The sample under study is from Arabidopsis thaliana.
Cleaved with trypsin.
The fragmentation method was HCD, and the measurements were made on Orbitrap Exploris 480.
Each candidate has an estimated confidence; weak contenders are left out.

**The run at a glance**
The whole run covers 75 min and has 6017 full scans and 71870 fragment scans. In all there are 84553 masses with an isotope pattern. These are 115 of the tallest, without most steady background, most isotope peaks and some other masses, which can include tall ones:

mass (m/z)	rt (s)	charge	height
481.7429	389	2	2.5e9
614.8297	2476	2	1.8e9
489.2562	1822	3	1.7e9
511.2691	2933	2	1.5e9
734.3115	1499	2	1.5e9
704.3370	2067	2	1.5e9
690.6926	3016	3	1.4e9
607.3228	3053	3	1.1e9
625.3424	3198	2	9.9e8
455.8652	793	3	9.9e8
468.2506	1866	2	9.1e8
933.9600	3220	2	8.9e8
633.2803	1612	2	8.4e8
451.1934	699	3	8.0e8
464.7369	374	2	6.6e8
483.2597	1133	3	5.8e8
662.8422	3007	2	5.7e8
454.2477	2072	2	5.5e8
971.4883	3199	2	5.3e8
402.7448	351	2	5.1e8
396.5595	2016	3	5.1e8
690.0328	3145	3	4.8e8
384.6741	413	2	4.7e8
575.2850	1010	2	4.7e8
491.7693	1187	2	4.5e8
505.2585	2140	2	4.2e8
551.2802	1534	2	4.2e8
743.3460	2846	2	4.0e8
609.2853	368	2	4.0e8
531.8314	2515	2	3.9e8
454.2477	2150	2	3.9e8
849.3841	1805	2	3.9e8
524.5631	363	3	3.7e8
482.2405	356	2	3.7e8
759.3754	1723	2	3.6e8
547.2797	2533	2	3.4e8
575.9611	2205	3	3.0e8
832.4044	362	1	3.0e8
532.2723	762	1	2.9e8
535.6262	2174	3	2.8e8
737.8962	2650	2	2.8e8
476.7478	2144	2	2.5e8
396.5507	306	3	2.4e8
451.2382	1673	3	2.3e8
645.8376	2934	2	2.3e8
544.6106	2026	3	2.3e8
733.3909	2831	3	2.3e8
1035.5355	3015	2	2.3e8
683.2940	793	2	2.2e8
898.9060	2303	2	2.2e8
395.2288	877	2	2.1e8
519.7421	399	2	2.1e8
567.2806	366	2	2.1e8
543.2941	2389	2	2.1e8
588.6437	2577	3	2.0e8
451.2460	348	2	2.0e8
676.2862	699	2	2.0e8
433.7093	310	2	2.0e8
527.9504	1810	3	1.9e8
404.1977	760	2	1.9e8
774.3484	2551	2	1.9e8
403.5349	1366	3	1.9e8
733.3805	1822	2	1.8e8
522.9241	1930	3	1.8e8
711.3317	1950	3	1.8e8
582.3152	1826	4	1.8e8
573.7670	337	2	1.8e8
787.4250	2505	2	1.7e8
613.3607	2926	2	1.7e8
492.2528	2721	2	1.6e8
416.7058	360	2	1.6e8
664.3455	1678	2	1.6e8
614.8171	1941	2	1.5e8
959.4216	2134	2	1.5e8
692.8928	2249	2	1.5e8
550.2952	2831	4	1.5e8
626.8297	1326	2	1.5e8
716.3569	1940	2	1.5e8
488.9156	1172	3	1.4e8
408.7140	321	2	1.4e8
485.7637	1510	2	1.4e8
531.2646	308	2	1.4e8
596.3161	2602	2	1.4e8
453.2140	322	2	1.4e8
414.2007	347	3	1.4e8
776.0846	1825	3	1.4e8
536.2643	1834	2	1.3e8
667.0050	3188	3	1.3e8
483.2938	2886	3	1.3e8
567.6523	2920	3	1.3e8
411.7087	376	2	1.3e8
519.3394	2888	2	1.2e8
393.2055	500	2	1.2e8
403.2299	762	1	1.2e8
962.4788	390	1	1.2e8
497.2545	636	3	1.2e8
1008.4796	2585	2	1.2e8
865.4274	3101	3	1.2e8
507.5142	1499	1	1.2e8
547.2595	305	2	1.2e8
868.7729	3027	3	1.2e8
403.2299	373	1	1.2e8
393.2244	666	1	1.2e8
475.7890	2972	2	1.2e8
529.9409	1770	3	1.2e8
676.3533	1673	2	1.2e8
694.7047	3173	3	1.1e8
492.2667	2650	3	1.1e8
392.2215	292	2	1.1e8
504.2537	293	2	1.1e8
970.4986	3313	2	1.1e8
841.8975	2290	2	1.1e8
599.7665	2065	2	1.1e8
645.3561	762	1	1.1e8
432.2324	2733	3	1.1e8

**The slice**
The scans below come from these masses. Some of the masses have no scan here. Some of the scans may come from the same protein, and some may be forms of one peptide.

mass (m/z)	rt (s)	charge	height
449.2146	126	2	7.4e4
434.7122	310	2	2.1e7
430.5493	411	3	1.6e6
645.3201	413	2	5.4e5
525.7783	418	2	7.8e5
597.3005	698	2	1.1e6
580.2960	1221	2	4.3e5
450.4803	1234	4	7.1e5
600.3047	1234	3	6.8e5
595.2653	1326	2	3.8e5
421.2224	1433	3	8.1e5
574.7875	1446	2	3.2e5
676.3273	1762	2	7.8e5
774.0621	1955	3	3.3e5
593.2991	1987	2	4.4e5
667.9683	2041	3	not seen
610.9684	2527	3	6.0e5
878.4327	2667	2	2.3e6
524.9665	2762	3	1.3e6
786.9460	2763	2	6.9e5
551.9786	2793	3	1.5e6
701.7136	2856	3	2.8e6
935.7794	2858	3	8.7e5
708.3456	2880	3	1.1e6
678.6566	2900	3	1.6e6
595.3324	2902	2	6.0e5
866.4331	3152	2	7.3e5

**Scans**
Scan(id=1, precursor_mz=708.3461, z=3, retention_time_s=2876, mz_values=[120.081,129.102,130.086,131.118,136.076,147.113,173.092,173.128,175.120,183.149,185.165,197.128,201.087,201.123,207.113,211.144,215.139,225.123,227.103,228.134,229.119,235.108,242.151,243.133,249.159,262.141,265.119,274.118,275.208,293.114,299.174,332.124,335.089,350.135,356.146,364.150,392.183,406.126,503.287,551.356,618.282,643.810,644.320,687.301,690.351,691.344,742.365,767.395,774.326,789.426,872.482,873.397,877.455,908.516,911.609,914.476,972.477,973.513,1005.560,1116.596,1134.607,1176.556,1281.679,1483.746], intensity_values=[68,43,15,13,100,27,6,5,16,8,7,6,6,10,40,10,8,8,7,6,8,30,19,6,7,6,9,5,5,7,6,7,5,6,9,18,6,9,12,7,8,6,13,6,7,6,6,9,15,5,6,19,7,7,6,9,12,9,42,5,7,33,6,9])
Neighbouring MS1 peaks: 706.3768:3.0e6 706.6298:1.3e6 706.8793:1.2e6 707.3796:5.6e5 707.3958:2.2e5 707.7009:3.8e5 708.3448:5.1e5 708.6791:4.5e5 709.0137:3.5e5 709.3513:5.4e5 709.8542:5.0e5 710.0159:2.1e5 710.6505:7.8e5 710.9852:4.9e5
Fragment matches: 120.081 imm F | 129.102 y1-H2O | 130.086 y1-NH3 | 136.076 imm Y | 147.113 y1 | 173.092 internal AE-CO | 201.087 internal AE | 201.123 internal LD-CO | 207.113 a2 | 227.103 internal EP | 229.119 internal LD | 235.108 b2 | 265.119 internal EY-CO | 275.208 y2 | 293.114 internal EY | 332.124 internal DSF-H2O | 350.135 internal DSF | 356.146 internal EPE | 364.150 b3 | 392.183 internal YLD | 503.287 y8^2 | 551.356 y4 | 618.282 internal PEEVY | 742.365 y12^2 | 908.516 y7 | 1005.560 y8 | 1116.596 y9-H2O | 1134.607 y9 | 1281.679 y10 | 1483.746 y12
Assignment: YAEYLDSFEPEEVYLKK - 0.99

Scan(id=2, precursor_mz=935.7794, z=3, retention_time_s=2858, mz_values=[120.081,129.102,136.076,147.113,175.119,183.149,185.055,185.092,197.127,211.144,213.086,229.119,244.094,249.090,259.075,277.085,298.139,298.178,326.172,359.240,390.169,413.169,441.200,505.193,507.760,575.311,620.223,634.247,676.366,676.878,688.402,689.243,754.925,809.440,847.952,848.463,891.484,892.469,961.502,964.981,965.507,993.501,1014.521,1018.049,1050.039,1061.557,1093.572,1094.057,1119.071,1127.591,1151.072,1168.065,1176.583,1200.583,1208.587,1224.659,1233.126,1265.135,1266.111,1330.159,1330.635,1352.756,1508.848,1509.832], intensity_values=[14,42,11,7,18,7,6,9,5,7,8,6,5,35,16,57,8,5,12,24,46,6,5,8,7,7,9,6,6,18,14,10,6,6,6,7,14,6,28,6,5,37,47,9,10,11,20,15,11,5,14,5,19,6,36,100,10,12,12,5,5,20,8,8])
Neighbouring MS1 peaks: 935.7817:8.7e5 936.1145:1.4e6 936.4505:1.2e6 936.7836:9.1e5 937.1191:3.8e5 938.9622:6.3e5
Fragment matches: 175.119 y1 | 183.149 internal PL-CO | 211.144 internal PL | 213.086 b2-CH4SO | 229.119 internal ID | 244.094 internal GEG | 249.090 a2 | 259.075 b2-H2O | 277.085 b2 | 326.172 b3-CH4SO | 359.240 y3 | 390.169 b3 | 441.200 b4-CH4SO | 505.193 b4 | 507.760 y9^2 | 575.311 y5 | 620.223 b5 | 676.878 y12^2 | 688.402 y6 | 689.243 b6-H2O | 754.925 y14^2 | 847.952 y16^2 | 891.484 y17^2 | 961.502 y19-CH4SO^2 | 964.981 y18^2 | 993.501 y19^2 | 1014.521 y9 | 1018.049 y20-CH4SO^2 | 1050.039 y20^2 | 1061.557 y21-CH4SO^2 | 1093.572 y21^2 | 1119.071 y22-CH4SO^2 | 1127.591 y10 | 1151.072 y22^2 | 1176.583 y23-CH4SO^2 | 1208.587 y23^2 | 1224.659 y11 | 1233.126 y24-CH4SO^2 | 1265.135 y24^2 | 1352.756 y12 | 1508.848 y14
Assignment: M(+15.99)EIDDSIGM(+15.99)SGEGVKPLPNDITDALR - 0.99

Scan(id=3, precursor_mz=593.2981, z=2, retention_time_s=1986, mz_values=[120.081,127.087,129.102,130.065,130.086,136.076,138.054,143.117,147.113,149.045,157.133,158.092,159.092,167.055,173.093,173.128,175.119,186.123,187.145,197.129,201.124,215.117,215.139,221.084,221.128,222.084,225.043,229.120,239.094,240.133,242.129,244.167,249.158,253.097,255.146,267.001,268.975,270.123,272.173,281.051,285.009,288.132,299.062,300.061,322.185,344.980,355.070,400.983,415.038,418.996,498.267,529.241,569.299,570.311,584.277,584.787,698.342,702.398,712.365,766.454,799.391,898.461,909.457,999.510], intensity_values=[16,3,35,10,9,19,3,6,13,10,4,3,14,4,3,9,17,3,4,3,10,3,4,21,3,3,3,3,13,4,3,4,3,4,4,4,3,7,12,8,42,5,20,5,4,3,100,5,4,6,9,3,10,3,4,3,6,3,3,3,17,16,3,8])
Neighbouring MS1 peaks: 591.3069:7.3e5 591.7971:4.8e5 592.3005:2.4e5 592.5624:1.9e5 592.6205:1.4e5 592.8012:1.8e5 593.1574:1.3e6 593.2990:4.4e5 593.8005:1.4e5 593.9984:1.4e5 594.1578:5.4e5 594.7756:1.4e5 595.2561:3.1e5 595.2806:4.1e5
Fragment matches: 158.092 y1-NH3 | 159.092 imm W | 175.119 y1 | 255.146 y2-NH3 | 270.123 b2-H2O | 272.173 y2 | 288.132 b2 | 498.267 y4 | 569.299 y5 | 584.787 p-NH3^2 | 698.342 y6 | 799.391 y7 | 898.461 y8 | 999.510 y9
Assignment: WTVTEAPEPR - 0.99

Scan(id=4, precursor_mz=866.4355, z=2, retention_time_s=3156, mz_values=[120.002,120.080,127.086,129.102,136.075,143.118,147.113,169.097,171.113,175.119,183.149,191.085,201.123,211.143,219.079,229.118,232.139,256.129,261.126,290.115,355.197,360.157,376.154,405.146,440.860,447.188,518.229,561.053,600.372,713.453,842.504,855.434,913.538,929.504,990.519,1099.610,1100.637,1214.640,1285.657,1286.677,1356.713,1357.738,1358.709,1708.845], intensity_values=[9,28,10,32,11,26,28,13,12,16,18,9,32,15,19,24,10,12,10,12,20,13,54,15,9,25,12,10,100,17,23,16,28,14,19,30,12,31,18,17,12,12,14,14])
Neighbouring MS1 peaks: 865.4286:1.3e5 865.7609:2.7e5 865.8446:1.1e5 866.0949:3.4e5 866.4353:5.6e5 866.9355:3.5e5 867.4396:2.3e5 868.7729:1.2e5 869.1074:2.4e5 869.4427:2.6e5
Fragment matches: 129.102 y1-H2O | 143.118 internal AV-CO | 147.113 y1 | 171.113 internal AV | 183.149 internal LP-CO | 191.085 internal M(+15.99)A-CO | 201.123 a2 | 211.143 internal LP | 219.079 internal M(+15.99)A | 229.118 b2 | 256.129 internal PSA | 261.126 internal LM(+15.99) | 290.115 internal M(+15.99)AA | 355.197 internal PSAV | 376.154 b3 | 405.146 internal M(+15.99)AAD | 447.188 b4 | 518.229 b5 | 600.372 y6 | 713.453 y7 | 842.504 y8 | 913.538 y9 | 1099.610 y10 | 1214.640 y11 | 1285.657 y12 | 1356.713 y13
Assignment: DLM(+15.99)AADWAELPSAVVK - 0.99

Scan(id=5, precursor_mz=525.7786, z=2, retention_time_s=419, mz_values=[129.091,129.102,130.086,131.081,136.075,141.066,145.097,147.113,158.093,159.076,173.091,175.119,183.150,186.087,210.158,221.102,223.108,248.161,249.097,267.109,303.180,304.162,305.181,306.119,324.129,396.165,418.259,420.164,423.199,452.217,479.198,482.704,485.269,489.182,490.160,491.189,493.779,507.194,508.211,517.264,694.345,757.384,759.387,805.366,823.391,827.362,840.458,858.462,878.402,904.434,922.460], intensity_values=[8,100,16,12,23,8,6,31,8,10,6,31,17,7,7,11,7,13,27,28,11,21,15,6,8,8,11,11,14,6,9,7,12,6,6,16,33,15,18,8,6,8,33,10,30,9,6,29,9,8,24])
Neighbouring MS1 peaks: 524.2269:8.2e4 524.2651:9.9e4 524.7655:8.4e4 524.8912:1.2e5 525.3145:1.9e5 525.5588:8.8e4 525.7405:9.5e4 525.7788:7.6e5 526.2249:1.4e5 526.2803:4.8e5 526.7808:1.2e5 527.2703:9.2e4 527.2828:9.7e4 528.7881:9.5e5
Fragment matches: 129.102 y1-H2O | 130.086 y1-NH3 | 147.113 y1 | 210.158 b2-H2O | 248.161 y2 | 305.181 y3 | 418.259 y4 | 493.779 p-CH4SO^2 | 517.264 p-NH3^2 | 694.345 y6 | 759.387 y7-CH4SO | 805.366 y7-H2O | 823.391 y7 | 858.462 y8-CH4SO | 904.434 b8 | 922.460 y8
Assignment: KVEM(+15.99)ELGTK - 0.99

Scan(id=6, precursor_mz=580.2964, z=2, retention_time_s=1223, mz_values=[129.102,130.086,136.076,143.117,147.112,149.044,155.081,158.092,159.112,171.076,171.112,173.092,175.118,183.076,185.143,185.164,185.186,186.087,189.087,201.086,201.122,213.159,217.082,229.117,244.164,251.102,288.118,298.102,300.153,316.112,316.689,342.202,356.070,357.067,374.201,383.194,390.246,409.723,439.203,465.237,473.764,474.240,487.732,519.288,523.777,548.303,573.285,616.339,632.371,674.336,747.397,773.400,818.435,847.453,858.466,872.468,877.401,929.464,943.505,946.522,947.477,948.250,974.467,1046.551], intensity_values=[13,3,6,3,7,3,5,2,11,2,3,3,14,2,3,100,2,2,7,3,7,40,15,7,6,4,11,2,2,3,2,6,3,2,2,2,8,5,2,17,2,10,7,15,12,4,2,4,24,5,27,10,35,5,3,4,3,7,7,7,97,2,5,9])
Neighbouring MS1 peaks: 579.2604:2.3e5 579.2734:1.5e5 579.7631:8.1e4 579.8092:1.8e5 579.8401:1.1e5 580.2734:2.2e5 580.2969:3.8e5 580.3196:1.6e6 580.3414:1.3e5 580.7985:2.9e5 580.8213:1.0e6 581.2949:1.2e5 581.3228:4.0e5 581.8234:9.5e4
Fragment matches: 129.102 y1-H2O | 130.086 y1-NH3 | 147.112 y1 | 189.087 a2 | 217.082 b2 | 244.164 y2 | 288.118 b3 | 573.285 y5 | 674.336 y6 | 773.400 y7 | 872.468 y8 | 943.505 y9
Assignment: SEAVVTEEAPK - 0.90

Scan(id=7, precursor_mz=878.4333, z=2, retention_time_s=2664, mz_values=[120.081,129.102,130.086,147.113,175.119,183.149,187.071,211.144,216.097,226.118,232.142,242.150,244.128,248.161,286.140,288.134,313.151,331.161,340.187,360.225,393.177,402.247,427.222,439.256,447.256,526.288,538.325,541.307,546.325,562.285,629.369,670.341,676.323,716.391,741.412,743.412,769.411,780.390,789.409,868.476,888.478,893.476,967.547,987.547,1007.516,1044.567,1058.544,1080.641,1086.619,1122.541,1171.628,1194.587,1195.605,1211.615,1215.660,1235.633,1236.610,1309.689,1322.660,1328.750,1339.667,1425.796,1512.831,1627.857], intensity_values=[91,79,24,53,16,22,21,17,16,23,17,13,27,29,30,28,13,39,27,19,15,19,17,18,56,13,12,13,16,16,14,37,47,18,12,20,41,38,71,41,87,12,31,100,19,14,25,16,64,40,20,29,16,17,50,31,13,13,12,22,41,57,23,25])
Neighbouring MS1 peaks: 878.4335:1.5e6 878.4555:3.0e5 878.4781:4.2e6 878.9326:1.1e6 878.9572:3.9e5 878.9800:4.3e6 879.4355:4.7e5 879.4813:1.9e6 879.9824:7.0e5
Fragment matches: 120.081 imm F | 129.102 y1-H2O | 130.086 y1-NH3 | 147.113 y1 | 248.161 y2 | 288.134 b3-H2O | 393.177 b4 | 546.325 y5 | 716.391 y7-CH4SO | 780.390 y7 | 893.476 y8 | 1007.516 y9 | 1058.544 y10-CH4SO | 1122.541 y10 | 1171.628 y11-CH4SO | 1235.633 y11
Assignment: GTFSQLDNLSM(+15.99)ANITK - 0.99

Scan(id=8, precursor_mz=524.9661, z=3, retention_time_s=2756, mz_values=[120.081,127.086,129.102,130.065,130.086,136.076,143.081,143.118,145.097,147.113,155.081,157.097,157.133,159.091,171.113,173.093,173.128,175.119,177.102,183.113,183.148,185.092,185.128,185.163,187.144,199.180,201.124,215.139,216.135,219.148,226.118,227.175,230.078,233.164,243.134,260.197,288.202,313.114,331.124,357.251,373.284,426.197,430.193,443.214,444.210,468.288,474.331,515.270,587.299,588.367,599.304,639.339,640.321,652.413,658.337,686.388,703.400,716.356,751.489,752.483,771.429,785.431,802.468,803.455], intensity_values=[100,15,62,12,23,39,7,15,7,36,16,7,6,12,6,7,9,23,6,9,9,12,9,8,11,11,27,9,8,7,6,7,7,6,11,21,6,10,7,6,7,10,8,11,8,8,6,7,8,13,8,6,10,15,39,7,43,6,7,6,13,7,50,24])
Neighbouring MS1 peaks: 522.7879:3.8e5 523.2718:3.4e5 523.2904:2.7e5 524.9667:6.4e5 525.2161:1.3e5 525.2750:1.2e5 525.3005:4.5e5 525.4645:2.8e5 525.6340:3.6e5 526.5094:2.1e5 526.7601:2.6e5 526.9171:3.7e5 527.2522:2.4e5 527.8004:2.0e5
Fragment matches: 129.102 y1-H2O | 130.086 y1-NH3 | 147.113 y1 | 187.144 y3^2 | 216.135 b2 | 260.197 y2 | 313.114 internal DNT-H2O | 331.124 internal DNT | 373.284 y3 | 430.193 internal VDNT | 443.214 internal LEEA | 444.210 internal DNTL | 474.331 y4 | 587.299 b5 | 588.367 y5 | 640.321 b6-H2O | 658.337 b6 | 703.400 y6 | 771.429 b7 | 785.431 y7-NH3 | 802.468 y7
Assignment: SKLEEAIVDNTLLK - 0.99

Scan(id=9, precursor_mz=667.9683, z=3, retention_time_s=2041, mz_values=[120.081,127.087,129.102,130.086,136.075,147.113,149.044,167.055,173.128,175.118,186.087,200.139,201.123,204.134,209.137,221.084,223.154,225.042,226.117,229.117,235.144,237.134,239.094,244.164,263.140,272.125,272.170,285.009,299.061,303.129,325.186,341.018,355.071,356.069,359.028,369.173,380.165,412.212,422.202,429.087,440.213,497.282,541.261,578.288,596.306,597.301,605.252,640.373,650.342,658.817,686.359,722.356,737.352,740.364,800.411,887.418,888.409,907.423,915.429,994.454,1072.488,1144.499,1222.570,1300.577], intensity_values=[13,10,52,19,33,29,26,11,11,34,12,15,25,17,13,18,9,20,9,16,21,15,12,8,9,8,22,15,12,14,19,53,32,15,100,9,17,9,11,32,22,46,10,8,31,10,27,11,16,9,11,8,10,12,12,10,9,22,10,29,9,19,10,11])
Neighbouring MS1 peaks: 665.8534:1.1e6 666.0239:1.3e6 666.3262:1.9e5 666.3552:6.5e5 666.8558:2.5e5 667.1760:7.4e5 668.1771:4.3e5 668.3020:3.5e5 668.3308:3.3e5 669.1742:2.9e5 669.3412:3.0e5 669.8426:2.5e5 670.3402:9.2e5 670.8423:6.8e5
Fragment matches: 175.118 y1 | 272.170 y2 | 303.129 b5^2 | 380.165 b7^2 | 605.252 b5 | 686.359 y5 | 915.429 y7 | 1144.499 y9 | 1300.577 y11
Assignment: RM(+15.99)PGM(+15.99)PGVDNDNWEVPR - 0.98

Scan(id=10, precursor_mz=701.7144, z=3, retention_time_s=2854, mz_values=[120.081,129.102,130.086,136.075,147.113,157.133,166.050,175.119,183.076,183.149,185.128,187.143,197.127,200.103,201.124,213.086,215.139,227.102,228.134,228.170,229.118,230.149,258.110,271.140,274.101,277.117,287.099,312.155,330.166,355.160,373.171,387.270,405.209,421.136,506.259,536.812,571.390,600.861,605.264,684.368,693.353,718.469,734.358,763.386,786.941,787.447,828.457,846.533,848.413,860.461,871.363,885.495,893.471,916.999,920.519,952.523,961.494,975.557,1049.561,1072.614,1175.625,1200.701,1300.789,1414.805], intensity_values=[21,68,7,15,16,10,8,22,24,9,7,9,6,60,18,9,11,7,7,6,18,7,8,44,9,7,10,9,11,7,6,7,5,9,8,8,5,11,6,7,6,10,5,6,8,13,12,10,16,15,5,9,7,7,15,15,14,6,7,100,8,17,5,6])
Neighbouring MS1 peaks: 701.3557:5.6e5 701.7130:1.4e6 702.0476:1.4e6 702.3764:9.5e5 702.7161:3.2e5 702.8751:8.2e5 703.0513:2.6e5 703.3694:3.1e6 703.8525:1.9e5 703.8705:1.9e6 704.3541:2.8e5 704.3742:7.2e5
Fragment matches: 120.081 imm F | 157.133 internal AL-CO | 175.119 y1 | 183.076 b2-NH3 | 185.128 internal AL | 200.103 b2 | 227.102 internal PE | 228.170 internal VK | 258.110 internal EQ | 271.140 b3 | 274.101 internal SAD | 355.160 internal PEQ | 373.171 internal SADV | 387.270 y3 | 421.136 internal M(+15.99)SAD | 536.812 y9^2 | 571.390 y5 | 600.861 y10^2 | 693.353 b13^2 | 718.469 y6 | 786.941 y14^2 | 787.447 y14^2 isotope | 828.457 y15-CH4SO^2 | 846.533 y7 | 860.461 y15^2 | 916.999 y16^2 | 920.519 y17-CH4SO^2 | 952.523 y17^2 | 975.557 y8 | 1072.614 y9 | 1200.701 y10 | 1414.805 y12
Assignment: AQALM(+15.99)SADVKPEQFAILVR - 0.99

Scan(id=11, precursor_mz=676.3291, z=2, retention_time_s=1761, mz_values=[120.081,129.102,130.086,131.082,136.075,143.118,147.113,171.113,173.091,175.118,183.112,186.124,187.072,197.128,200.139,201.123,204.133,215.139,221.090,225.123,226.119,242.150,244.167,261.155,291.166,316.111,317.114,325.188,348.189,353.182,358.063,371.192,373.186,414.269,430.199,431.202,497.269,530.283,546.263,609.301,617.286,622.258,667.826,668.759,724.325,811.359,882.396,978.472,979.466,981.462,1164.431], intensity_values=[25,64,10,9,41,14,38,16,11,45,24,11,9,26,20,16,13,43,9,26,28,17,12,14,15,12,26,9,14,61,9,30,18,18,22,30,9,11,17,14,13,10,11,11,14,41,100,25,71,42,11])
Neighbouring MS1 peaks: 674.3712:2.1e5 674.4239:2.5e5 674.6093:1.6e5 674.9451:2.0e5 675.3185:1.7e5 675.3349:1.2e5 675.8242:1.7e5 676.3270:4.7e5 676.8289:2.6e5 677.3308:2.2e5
Fragment matches: 120.081 imm F | 129.102 y1-H2O | 130.086 y1-NH3 | 143.118 internal VA-CO | 147.113 y1 | 171.113 internal VA | 215.139 a2 | 225.123 b2-H2O | 242.150 internal LQ | 261.155 y2 | 348.189 y3 | 353.182 b3-H2O | 371.192 b3 | 546.263 y10-H2O^2 | 609.301 y5 | 724.325 y6 | 811.359 y7 | 882.396 y8 | 981.462 y9
Assignment: ELQVASDNFSNK - 0.99

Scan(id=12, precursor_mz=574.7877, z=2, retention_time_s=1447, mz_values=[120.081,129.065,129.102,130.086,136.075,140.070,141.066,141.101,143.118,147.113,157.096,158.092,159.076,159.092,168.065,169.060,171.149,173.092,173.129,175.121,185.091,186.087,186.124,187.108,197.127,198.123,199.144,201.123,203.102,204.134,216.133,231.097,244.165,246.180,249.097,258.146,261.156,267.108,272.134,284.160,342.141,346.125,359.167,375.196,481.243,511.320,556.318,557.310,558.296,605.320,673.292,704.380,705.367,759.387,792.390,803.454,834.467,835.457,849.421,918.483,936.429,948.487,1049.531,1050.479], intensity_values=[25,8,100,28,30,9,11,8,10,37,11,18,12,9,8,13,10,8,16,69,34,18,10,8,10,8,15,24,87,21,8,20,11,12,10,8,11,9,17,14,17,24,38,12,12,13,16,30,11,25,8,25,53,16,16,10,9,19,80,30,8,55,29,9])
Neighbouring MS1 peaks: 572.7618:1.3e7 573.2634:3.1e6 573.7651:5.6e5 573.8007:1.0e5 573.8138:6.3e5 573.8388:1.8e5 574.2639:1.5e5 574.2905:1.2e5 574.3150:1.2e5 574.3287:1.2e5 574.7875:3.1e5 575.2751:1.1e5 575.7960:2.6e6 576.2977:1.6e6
Fragment matches: 129.102 y1-H2O | 130.086 y1-NH3 | 147.113 y1 | 203.102 a2 | 231.097 b2 | 246.180 y2 | 346.125 b3 | 605.320 y5 | 704.380 y6 | 803.454 y7 | 918.483 y8
Assignment: TEDVVTEEVK - 0.99

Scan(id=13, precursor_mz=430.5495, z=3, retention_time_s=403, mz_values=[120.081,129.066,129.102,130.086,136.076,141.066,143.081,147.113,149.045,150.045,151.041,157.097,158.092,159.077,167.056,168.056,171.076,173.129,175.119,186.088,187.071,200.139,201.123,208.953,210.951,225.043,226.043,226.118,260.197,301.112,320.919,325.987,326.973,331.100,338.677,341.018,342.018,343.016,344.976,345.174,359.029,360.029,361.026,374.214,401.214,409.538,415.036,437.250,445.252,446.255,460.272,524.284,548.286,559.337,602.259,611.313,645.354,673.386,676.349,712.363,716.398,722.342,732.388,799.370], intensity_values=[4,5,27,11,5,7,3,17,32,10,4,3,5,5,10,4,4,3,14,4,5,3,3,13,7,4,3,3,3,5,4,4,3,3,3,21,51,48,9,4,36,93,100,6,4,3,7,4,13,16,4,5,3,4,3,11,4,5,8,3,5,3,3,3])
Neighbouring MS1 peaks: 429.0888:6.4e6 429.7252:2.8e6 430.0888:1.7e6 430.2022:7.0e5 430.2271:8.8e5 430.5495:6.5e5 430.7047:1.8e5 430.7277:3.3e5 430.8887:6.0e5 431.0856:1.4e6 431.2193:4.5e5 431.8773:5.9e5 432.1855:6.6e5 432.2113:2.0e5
Fragment matches: 129.102 y1-H2O | 130.086 y1-NH3 | 147.113 y1 | 260.197 y2 | 460.272 y4 | 645.354 y6 | 716.398 y7
Assignment: NTDDKAGQEALK - 0.90
Apparently also in the isolation window: M(+15.99)TSSYVR, 2+, precursor 430.20. Ions: 175.119 y1 | 437.250 y3 | 524.284 y4 | 611.313 y5 | 712.363 y6

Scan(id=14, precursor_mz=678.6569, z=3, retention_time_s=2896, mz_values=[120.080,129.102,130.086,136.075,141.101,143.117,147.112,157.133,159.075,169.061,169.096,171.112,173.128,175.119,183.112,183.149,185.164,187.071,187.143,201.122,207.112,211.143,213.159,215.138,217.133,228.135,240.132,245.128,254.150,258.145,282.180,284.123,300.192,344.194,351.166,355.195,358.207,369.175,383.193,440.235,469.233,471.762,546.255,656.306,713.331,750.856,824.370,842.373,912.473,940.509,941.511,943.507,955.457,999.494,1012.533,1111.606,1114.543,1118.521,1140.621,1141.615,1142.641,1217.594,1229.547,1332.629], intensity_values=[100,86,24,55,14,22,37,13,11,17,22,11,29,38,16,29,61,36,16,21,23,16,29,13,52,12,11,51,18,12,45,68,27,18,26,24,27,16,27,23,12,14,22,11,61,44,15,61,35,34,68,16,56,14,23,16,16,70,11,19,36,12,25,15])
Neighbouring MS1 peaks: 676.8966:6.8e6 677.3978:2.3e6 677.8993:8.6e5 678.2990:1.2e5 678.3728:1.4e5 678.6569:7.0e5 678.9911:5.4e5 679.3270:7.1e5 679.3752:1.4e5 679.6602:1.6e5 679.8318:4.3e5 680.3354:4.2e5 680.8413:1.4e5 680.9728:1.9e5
Fragment matches: 120.080 imm F | 136.075 imm Y | 159.075 a2 | 169.061 b2-H2O | 175.119 y1 | 187.071 b2 | 240.132 internal GLS-H2O | 258.145 internal GLS | 284.123 internal PAD | 369.175 b4-H2O | 383.193 internal PADV | 440.235 y3 | 546.255 internal PADVY | 656.306 y5 | 713.331 y6 | 750.856 y13^2 | 824.370 y7-H2O | 842.373 y7 | 955.457 y8 | 1118.521 y9 | 1217.594 y10
Assignment: EGLSFPADVYLEGTDQHR - 0.99

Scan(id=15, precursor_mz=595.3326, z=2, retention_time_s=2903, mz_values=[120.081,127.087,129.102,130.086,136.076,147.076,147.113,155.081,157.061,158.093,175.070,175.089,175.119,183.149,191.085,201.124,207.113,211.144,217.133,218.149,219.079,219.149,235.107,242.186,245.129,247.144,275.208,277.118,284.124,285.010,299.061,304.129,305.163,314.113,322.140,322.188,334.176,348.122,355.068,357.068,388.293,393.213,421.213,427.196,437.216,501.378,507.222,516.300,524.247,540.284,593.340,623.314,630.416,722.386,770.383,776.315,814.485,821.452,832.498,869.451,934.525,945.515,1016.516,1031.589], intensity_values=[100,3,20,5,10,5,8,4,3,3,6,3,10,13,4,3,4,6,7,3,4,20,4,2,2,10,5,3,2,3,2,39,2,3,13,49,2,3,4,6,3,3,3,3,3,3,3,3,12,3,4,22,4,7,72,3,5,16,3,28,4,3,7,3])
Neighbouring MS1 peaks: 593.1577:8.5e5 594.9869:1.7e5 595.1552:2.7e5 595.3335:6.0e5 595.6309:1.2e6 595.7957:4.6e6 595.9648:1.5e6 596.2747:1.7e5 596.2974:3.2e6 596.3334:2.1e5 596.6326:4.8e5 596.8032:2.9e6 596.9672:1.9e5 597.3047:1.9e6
Fragment matches: 120.081 imm F | 158.093 y1-NH3 | 175.119 y1 | 516.300 y9^2 | 593.340 y5 | 722.386 y6 | 821.452 y7 | 934.525 y8 | 1031.589 y9
Assignment: GTPIVEFLGTR - 0.99
Apparently also in the isolation window: SSFVFVSDFR, 2+, precursor 595.80. Ions: 175.070 b2 | 322.140 b3 | 322.188 y2 | 437.216 y3 | 524.247 y4 | 623.314 y5 | 770.383 y6 | 869.451 y7 | 1016.516 y8

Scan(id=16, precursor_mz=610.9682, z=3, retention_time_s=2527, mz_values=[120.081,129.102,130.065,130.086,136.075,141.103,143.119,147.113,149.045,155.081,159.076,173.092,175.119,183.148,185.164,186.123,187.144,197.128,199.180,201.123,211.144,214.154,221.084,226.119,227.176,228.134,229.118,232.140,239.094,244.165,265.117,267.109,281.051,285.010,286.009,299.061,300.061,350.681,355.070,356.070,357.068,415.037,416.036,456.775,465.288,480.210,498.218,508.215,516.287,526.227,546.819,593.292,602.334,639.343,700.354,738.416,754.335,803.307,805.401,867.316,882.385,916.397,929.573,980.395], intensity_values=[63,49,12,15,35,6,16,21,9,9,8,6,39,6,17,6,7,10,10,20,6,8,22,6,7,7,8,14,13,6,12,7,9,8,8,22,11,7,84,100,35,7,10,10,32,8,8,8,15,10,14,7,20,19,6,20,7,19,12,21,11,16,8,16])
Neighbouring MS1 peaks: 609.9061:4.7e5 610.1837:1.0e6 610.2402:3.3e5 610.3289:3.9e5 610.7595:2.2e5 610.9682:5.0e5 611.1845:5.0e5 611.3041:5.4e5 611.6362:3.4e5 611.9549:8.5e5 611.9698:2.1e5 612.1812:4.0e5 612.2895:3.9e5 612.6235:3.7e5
Fragment matches: 175.119 y1 | 201.123 a2 | 229.118 b2 | 639.343 b6 | 738.416 b7 | 867.316 y7 | 916.397 y8-CH4SO | 980.395 y8
Assignment: DLKPANVLLDDDM(+15.99)EAR - 0.90

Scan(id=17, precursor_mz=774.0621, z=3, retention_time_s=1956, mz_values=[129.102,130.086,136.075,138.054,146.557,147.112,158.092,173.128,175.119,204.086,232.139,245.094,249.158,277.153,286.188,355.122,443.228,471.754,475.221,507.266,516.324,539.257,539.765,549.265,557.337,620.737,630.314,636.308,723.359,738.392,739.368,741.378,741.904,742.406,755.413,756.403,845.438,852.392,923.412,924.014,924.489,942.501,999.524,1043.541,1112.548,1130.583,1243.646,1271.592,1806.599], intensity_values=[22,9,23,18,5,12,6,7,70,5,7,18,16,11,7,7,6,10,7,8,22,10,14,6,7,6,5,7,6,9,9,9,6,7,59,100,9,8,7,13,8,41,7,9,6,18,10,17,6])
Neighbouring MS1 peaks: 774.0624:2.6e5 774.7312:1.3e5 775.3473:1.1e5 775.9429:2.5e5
Fragment matches: -
Assignment: no reliable match

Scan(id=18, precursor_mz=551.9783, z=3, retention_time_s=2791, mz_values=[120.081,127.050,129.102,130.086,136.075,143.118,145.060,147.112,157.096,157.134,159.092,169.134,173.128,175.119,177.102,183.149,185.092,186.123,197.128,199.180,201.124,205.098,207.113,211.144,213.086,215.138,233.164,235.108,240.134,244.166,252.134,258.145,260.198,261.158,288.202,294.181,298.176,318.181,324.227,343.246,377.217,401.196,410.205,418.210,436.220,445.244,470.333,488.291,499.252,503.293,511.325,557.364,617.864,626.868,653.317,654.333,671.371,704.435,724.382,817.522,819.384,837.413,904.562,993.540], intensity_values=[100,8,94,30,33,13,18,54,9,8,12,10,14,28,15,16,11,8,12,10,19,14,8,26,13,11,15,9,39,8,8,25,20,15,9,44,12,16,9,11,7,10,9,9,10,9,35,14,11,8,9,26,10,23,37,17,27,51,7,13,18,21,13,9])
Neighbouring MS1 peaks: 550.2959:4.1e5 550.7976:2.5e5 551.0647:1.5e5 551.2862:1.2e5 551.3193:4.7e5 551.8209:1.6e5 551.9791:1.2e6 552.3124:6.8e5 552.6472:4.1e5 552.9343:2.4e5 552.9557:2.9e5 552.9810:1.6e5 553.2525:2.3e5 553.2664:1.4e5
Fragment matches: 120.081 imm F | 127.050 b2-H2O | 129.102 y1-H2O | 130.086 y1-NH3 | 145.060 b2 | 147.112 y1 | 157.096 internal PS-CO | 173.128 internal SI-CO | 183.149 internal PL-CO | 185.092 internal PS | 201.124 internal SI | 207.113 internal FS-CO | 211.144 internal PL | 233.164 internal IF-CO | 235.108 internal FS | 240.134 internal EK-H2O | 252.134 internal PPG | 258.145 internal EK | 260.198 y2 | 261.158 internal IF | 298.176 internal PSI | 324.227 internal PLI | 410.205 b9-H2O^2 | 436.220 internal PPGPS | 445.244 internal PSIF | 470.333 y4 | 499.252 b5 | 557.364 y5 | 617.864 y12-H2O^2 | 626.868 y12^2 | 653.317 b7 | 704.435 y6 | 817.522 y7 | 819.384 b9-H2O | 837.413 b9 | 904.562 y8
Assignment: GSEKPPGPSIFSPLIK - 0.99

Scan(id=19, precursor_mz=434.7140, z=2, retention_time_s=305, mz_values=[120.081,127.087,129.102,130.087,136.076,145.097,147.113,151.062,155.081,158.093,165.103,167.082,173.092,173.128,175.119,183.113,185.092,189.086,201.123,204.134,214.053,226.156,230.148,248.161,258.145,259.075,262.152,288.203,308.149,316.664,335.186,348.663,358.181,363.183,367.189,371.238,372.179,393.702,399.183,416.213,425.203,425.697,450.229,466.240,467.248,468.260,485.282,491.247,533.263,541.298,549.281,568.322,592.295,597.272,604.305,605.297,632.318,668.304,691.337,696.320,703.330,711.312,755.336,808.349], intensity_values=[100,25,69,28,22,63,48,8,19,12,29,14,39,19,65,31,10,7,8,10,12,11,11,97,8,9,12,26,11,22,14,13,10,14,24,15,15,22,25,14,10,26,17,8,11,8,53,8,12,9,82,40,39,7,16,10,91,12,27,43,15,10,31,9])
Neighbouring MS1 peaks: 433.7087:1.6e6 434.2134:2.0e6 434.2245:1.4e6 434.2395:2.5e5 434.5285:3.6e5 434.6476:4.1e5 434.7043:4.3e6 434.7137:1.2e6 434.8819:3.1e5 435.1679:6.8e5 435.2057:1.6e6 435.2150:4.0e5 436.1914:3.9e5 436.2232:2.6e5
Fragment matches: 158.093 y1-NH3 | 173.128 a2 | 175.119 y1 | 183.113 b2-H2O | 201.123 b2 | 262.152 y2 | 450.229 y4 | 597.272 y5 | 604.305 y6-CH4SO | 668.304 y6 | 691.337 y7-CH4SO | 755.336 y7
Assignment: ISAM(+15.99)TSSR - 0.90

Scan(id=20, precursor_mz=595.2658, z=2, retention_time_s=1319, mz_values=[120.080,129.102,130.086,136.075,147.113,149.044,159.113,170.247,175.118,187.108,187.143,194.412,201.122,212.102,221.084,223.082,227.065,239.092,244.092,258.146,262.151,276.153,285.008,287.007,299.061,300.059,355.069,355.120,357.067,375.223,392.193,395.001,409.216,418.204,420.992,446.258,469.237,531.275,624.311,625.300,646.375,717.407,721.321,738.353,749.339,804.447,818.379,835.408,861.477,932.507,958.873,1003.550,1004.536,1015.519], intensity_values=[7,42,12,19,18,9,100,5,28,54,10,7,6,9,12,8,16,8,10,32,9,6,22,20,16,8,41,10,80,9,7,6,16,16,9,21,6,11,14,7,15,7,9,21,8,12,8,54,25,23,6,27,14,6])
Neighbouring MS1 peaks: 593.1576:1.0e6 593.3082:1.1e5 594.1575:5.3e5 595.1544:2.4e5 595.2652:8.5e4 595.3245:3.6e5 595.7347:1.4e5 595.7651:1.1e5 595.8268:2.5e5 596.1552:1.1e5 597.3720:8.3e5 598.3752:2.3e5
Fragment matches: 120.080 imm F | 175.118 y1 | 227.065 b2 | 262.151 y2 | 355.120 b3 | 392.193 y3-NH3 | 409.216 y3 | 418.204 y7^2 | 624.311 y5 | 721.321 y6-NH3 | 738.353 y6 | 818.379 y7-NH3 | 835.408 y7
Assignment: (-17.03)-QDQPNSQFSR - 0.99
Apparently also in the isolation window: SVAAGSATVAVEK, 2+, precursor 595.32. Ions: 147.113 y1 | 187.108 b2 | 258.146 b3 | 276.153 y2 | 375.223 y3 | 446.258 y4 | 646.375 y6 | 717.407 y7 | 804.447 y8 | 932.507 y10

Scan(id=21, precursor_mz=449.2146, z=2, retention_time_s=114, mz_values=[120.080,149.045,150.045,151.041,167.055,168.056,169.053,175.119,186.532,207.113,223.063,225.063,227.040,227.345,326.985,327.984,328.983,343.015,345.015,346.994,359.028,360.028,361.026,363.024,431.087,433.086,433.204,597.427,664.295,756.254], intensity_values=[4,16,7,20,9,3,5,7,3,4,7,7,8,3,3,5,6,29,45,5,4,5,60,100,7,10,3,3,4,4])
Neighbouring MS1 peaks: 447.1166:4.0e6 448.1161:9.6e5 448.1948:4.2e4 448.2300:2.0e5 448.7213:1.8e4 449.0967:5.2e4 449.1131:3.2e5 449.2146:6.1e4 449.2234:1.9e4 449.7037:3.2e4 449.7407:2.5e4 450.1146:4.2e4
Fragment matches: -
Assignment: no confident match

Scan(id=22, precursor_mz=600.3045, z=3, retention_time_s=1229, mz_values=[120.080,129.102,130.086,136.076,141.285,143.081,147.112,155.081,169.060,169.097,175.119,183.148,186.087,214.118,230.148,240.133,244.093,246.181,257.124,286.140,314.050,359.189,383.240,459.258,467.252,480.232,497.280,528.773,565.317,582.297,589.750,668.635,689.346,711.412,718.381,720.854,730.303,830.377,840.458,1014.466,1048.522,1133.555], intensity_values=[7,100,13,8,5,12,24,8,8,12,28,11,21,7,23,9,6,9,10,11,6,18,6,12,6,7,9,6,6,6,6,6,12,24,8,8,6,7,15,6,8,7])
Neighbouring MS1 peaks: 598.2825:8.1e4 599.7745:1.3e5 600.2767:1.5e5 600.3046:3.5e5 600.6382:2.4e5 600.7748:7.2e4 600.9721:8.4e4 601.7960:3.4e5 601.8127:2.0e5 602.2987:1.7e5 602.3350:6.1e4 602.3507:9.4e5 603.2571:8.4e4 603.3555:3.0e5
Fragment matches: 129.102 y1-H2O | 130.086 y1-NH3 | 147.112 y1 | 230.148 b2 | 246.181 y2 | 359.189 b3 | 383.240 y3 | 480.232 b8^2 | 497.280 y4 | 711.412 y6 | 720.854 y12^2 | 730.303 internal PLM(+15.99)NEE | 840.458 y7
Assignment: TKEPLM(+15.99)NEETINHVK - 0.99

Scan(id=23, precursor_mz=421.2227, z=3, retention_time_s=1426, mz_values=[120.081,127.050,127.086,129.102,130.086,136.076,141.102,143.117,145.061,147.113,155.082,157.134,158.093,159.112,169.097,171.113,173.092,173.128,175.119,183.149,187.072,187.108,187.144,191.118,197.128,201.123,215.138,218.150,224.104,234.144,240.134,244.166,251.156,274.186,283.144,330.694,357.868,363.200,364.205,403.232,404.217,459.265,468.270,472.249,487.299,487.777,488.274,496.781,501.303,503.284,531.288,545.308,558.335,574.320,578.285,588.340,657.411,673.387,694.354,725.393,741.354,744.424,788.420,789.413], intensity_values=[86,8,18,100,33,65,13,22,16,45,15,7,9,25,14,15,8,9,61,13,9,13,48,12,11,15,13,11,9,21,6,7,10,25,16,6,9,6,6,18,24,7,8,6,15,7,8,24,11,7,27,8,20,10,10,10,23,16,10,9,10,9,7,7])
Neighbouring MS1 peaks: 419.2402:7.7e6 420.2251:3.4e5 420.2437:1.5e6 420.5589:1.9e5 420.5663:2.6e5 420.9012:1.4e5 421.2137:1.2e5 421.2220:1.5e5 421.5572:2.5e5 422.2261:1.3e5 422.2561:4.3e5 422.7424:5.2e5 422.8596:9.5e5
Fragment matches: 129.102 y1-H2O | 130.086 y1-NH3 | 145.061 a2 | 147.113 y1 | 234.144 y2 | 251.156 y5^2 | 363.200 y7^2 | 459.265 y9-H2O^2 | 468.270 y9^2 | 487.777 y10-H2O^2 | 488.274 y10-NH3^2 | 496.781 y10^2 | 501.303 y5 | 545.308 y11^2 | 588.340 y6 | 725.393 y7
Assignment: DGPGPLHSPAVSK - 0.99

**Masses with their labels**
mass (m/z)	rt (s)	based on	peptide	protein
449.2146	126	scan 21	unlabelled	-
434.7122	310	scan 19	ISAM(+15.99)TSSR	OVA2
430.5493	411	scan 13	NTDDKAGQEALK	SDH5
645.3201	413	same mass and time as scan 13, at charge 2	NTDDKAGQEALK	SDH5
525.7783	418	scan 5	KVEM(+15.99)ELGTK	SDH5
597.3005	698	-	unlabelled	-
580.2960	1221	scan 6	SEAVVTEEAPK	PATL4
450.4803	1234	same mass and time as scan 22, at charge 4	TKEPLM(+15.99)NEETINHVK	OVA2
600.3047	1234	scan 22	TKEPLM(+15.99)NEETINHVK	OVA2
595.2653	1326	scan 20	(-17.03)-QDQPNSQFSR	EIF(ISO)4G1
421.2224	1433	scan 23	DGPGPLHSPAVSK	EIF(ISO)4G1
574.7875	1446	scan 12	TEDVVTEEVK	PATL4
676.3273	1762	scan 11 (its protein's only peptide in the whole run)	ELQVASDNFSNK	BAK1 (rests on one peptide)
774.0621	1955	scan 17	unlabelled	-
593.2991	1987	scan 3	WTVTEAPEPR	OSCA3.1
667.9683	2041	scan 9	RM(+15.99)PGM(+15.99)PGVDNDNWEVPR	EIF(ISO)4G1
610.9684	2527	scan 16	DLKPANVLLDDDM(+15.99)EAR	SOBIR1
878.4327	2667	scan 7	GTFSQLDNLSM(+15.99)ANITK	OSCA3.1
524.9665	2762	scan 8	SKLEEAIVDNTLLK	PATL4
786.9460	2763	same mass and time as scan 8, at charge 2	SKLEEAIVDNTLLK	PATL4
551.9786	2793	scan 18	GSEKPPGPSIFSPLIK	SOBIR1
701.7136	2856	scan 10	AQALM(+15.99)SADVKPEQFAILVR	OSCA3.1
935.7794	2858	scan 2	M(+15.99)EIDDSIGM(+15.99)SGEGVKPLPNDITDALR	SDH5
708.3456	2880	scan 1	YAEYLDSFEPEEVYLKK	SDH5
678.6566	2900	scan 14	EGLSFPADVYLEGTDQHR	OVA2
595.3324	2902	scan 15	GTPIVEFLGTR	RICE1
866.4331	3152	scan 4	DLM(+15.99)AADWAELPSAVVK	SDH5

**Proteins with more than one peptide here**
- Scans 1, 2, 4, 5 and 13: 5 peptides of Succinate dehydrogenase subunit 5, mitochondrial (SDH5, Q9SX77). These scans cover residues 110-125, 134-145, 166-191 and 197-222 of its 257 residues.
- Scans 3, 7 and 10: 3 peptides of Hyperosmolality-gated Ca2+ permeable channel 3.1 (OSCA3.1, Q9C8G5). These scans cover residues 129-144, 179-197 and 336-345 of its 724 residues.
- Scans 6, 8 and 12: 3 peptides of Patellin-4 (PATL4, Q94C59). These scans cover residues 77-90, 131-141 and 177-186 of its 540 residues.
- Scans 9, 20 and 23: 3 peptides of Eukaryotic translation initiation factor isoform 4G-1 (EIF(ISO)4G1, Q93ZT6). These scans cover residues 171-180, 511-527 and 535-547 of its 780 residues.
- Scans 14, 19 and 22: 3 peptides of Isoleucine--tRNA ligase, chloroplastic/mitochondrial (OVA2, Q8RXK8). These scans cover residues 571-578, 601-615 and 671-688 of its 1093 residues.
- Scans 16 and 18: 2 peptides of Leucine-rich repeat receptor-like serine/threonine/tyrosine-protein kinase SOBIR1 (SOBIR1, Q9SKB2). These scans cover residues 318-333 and 489-504 of its 641 residues.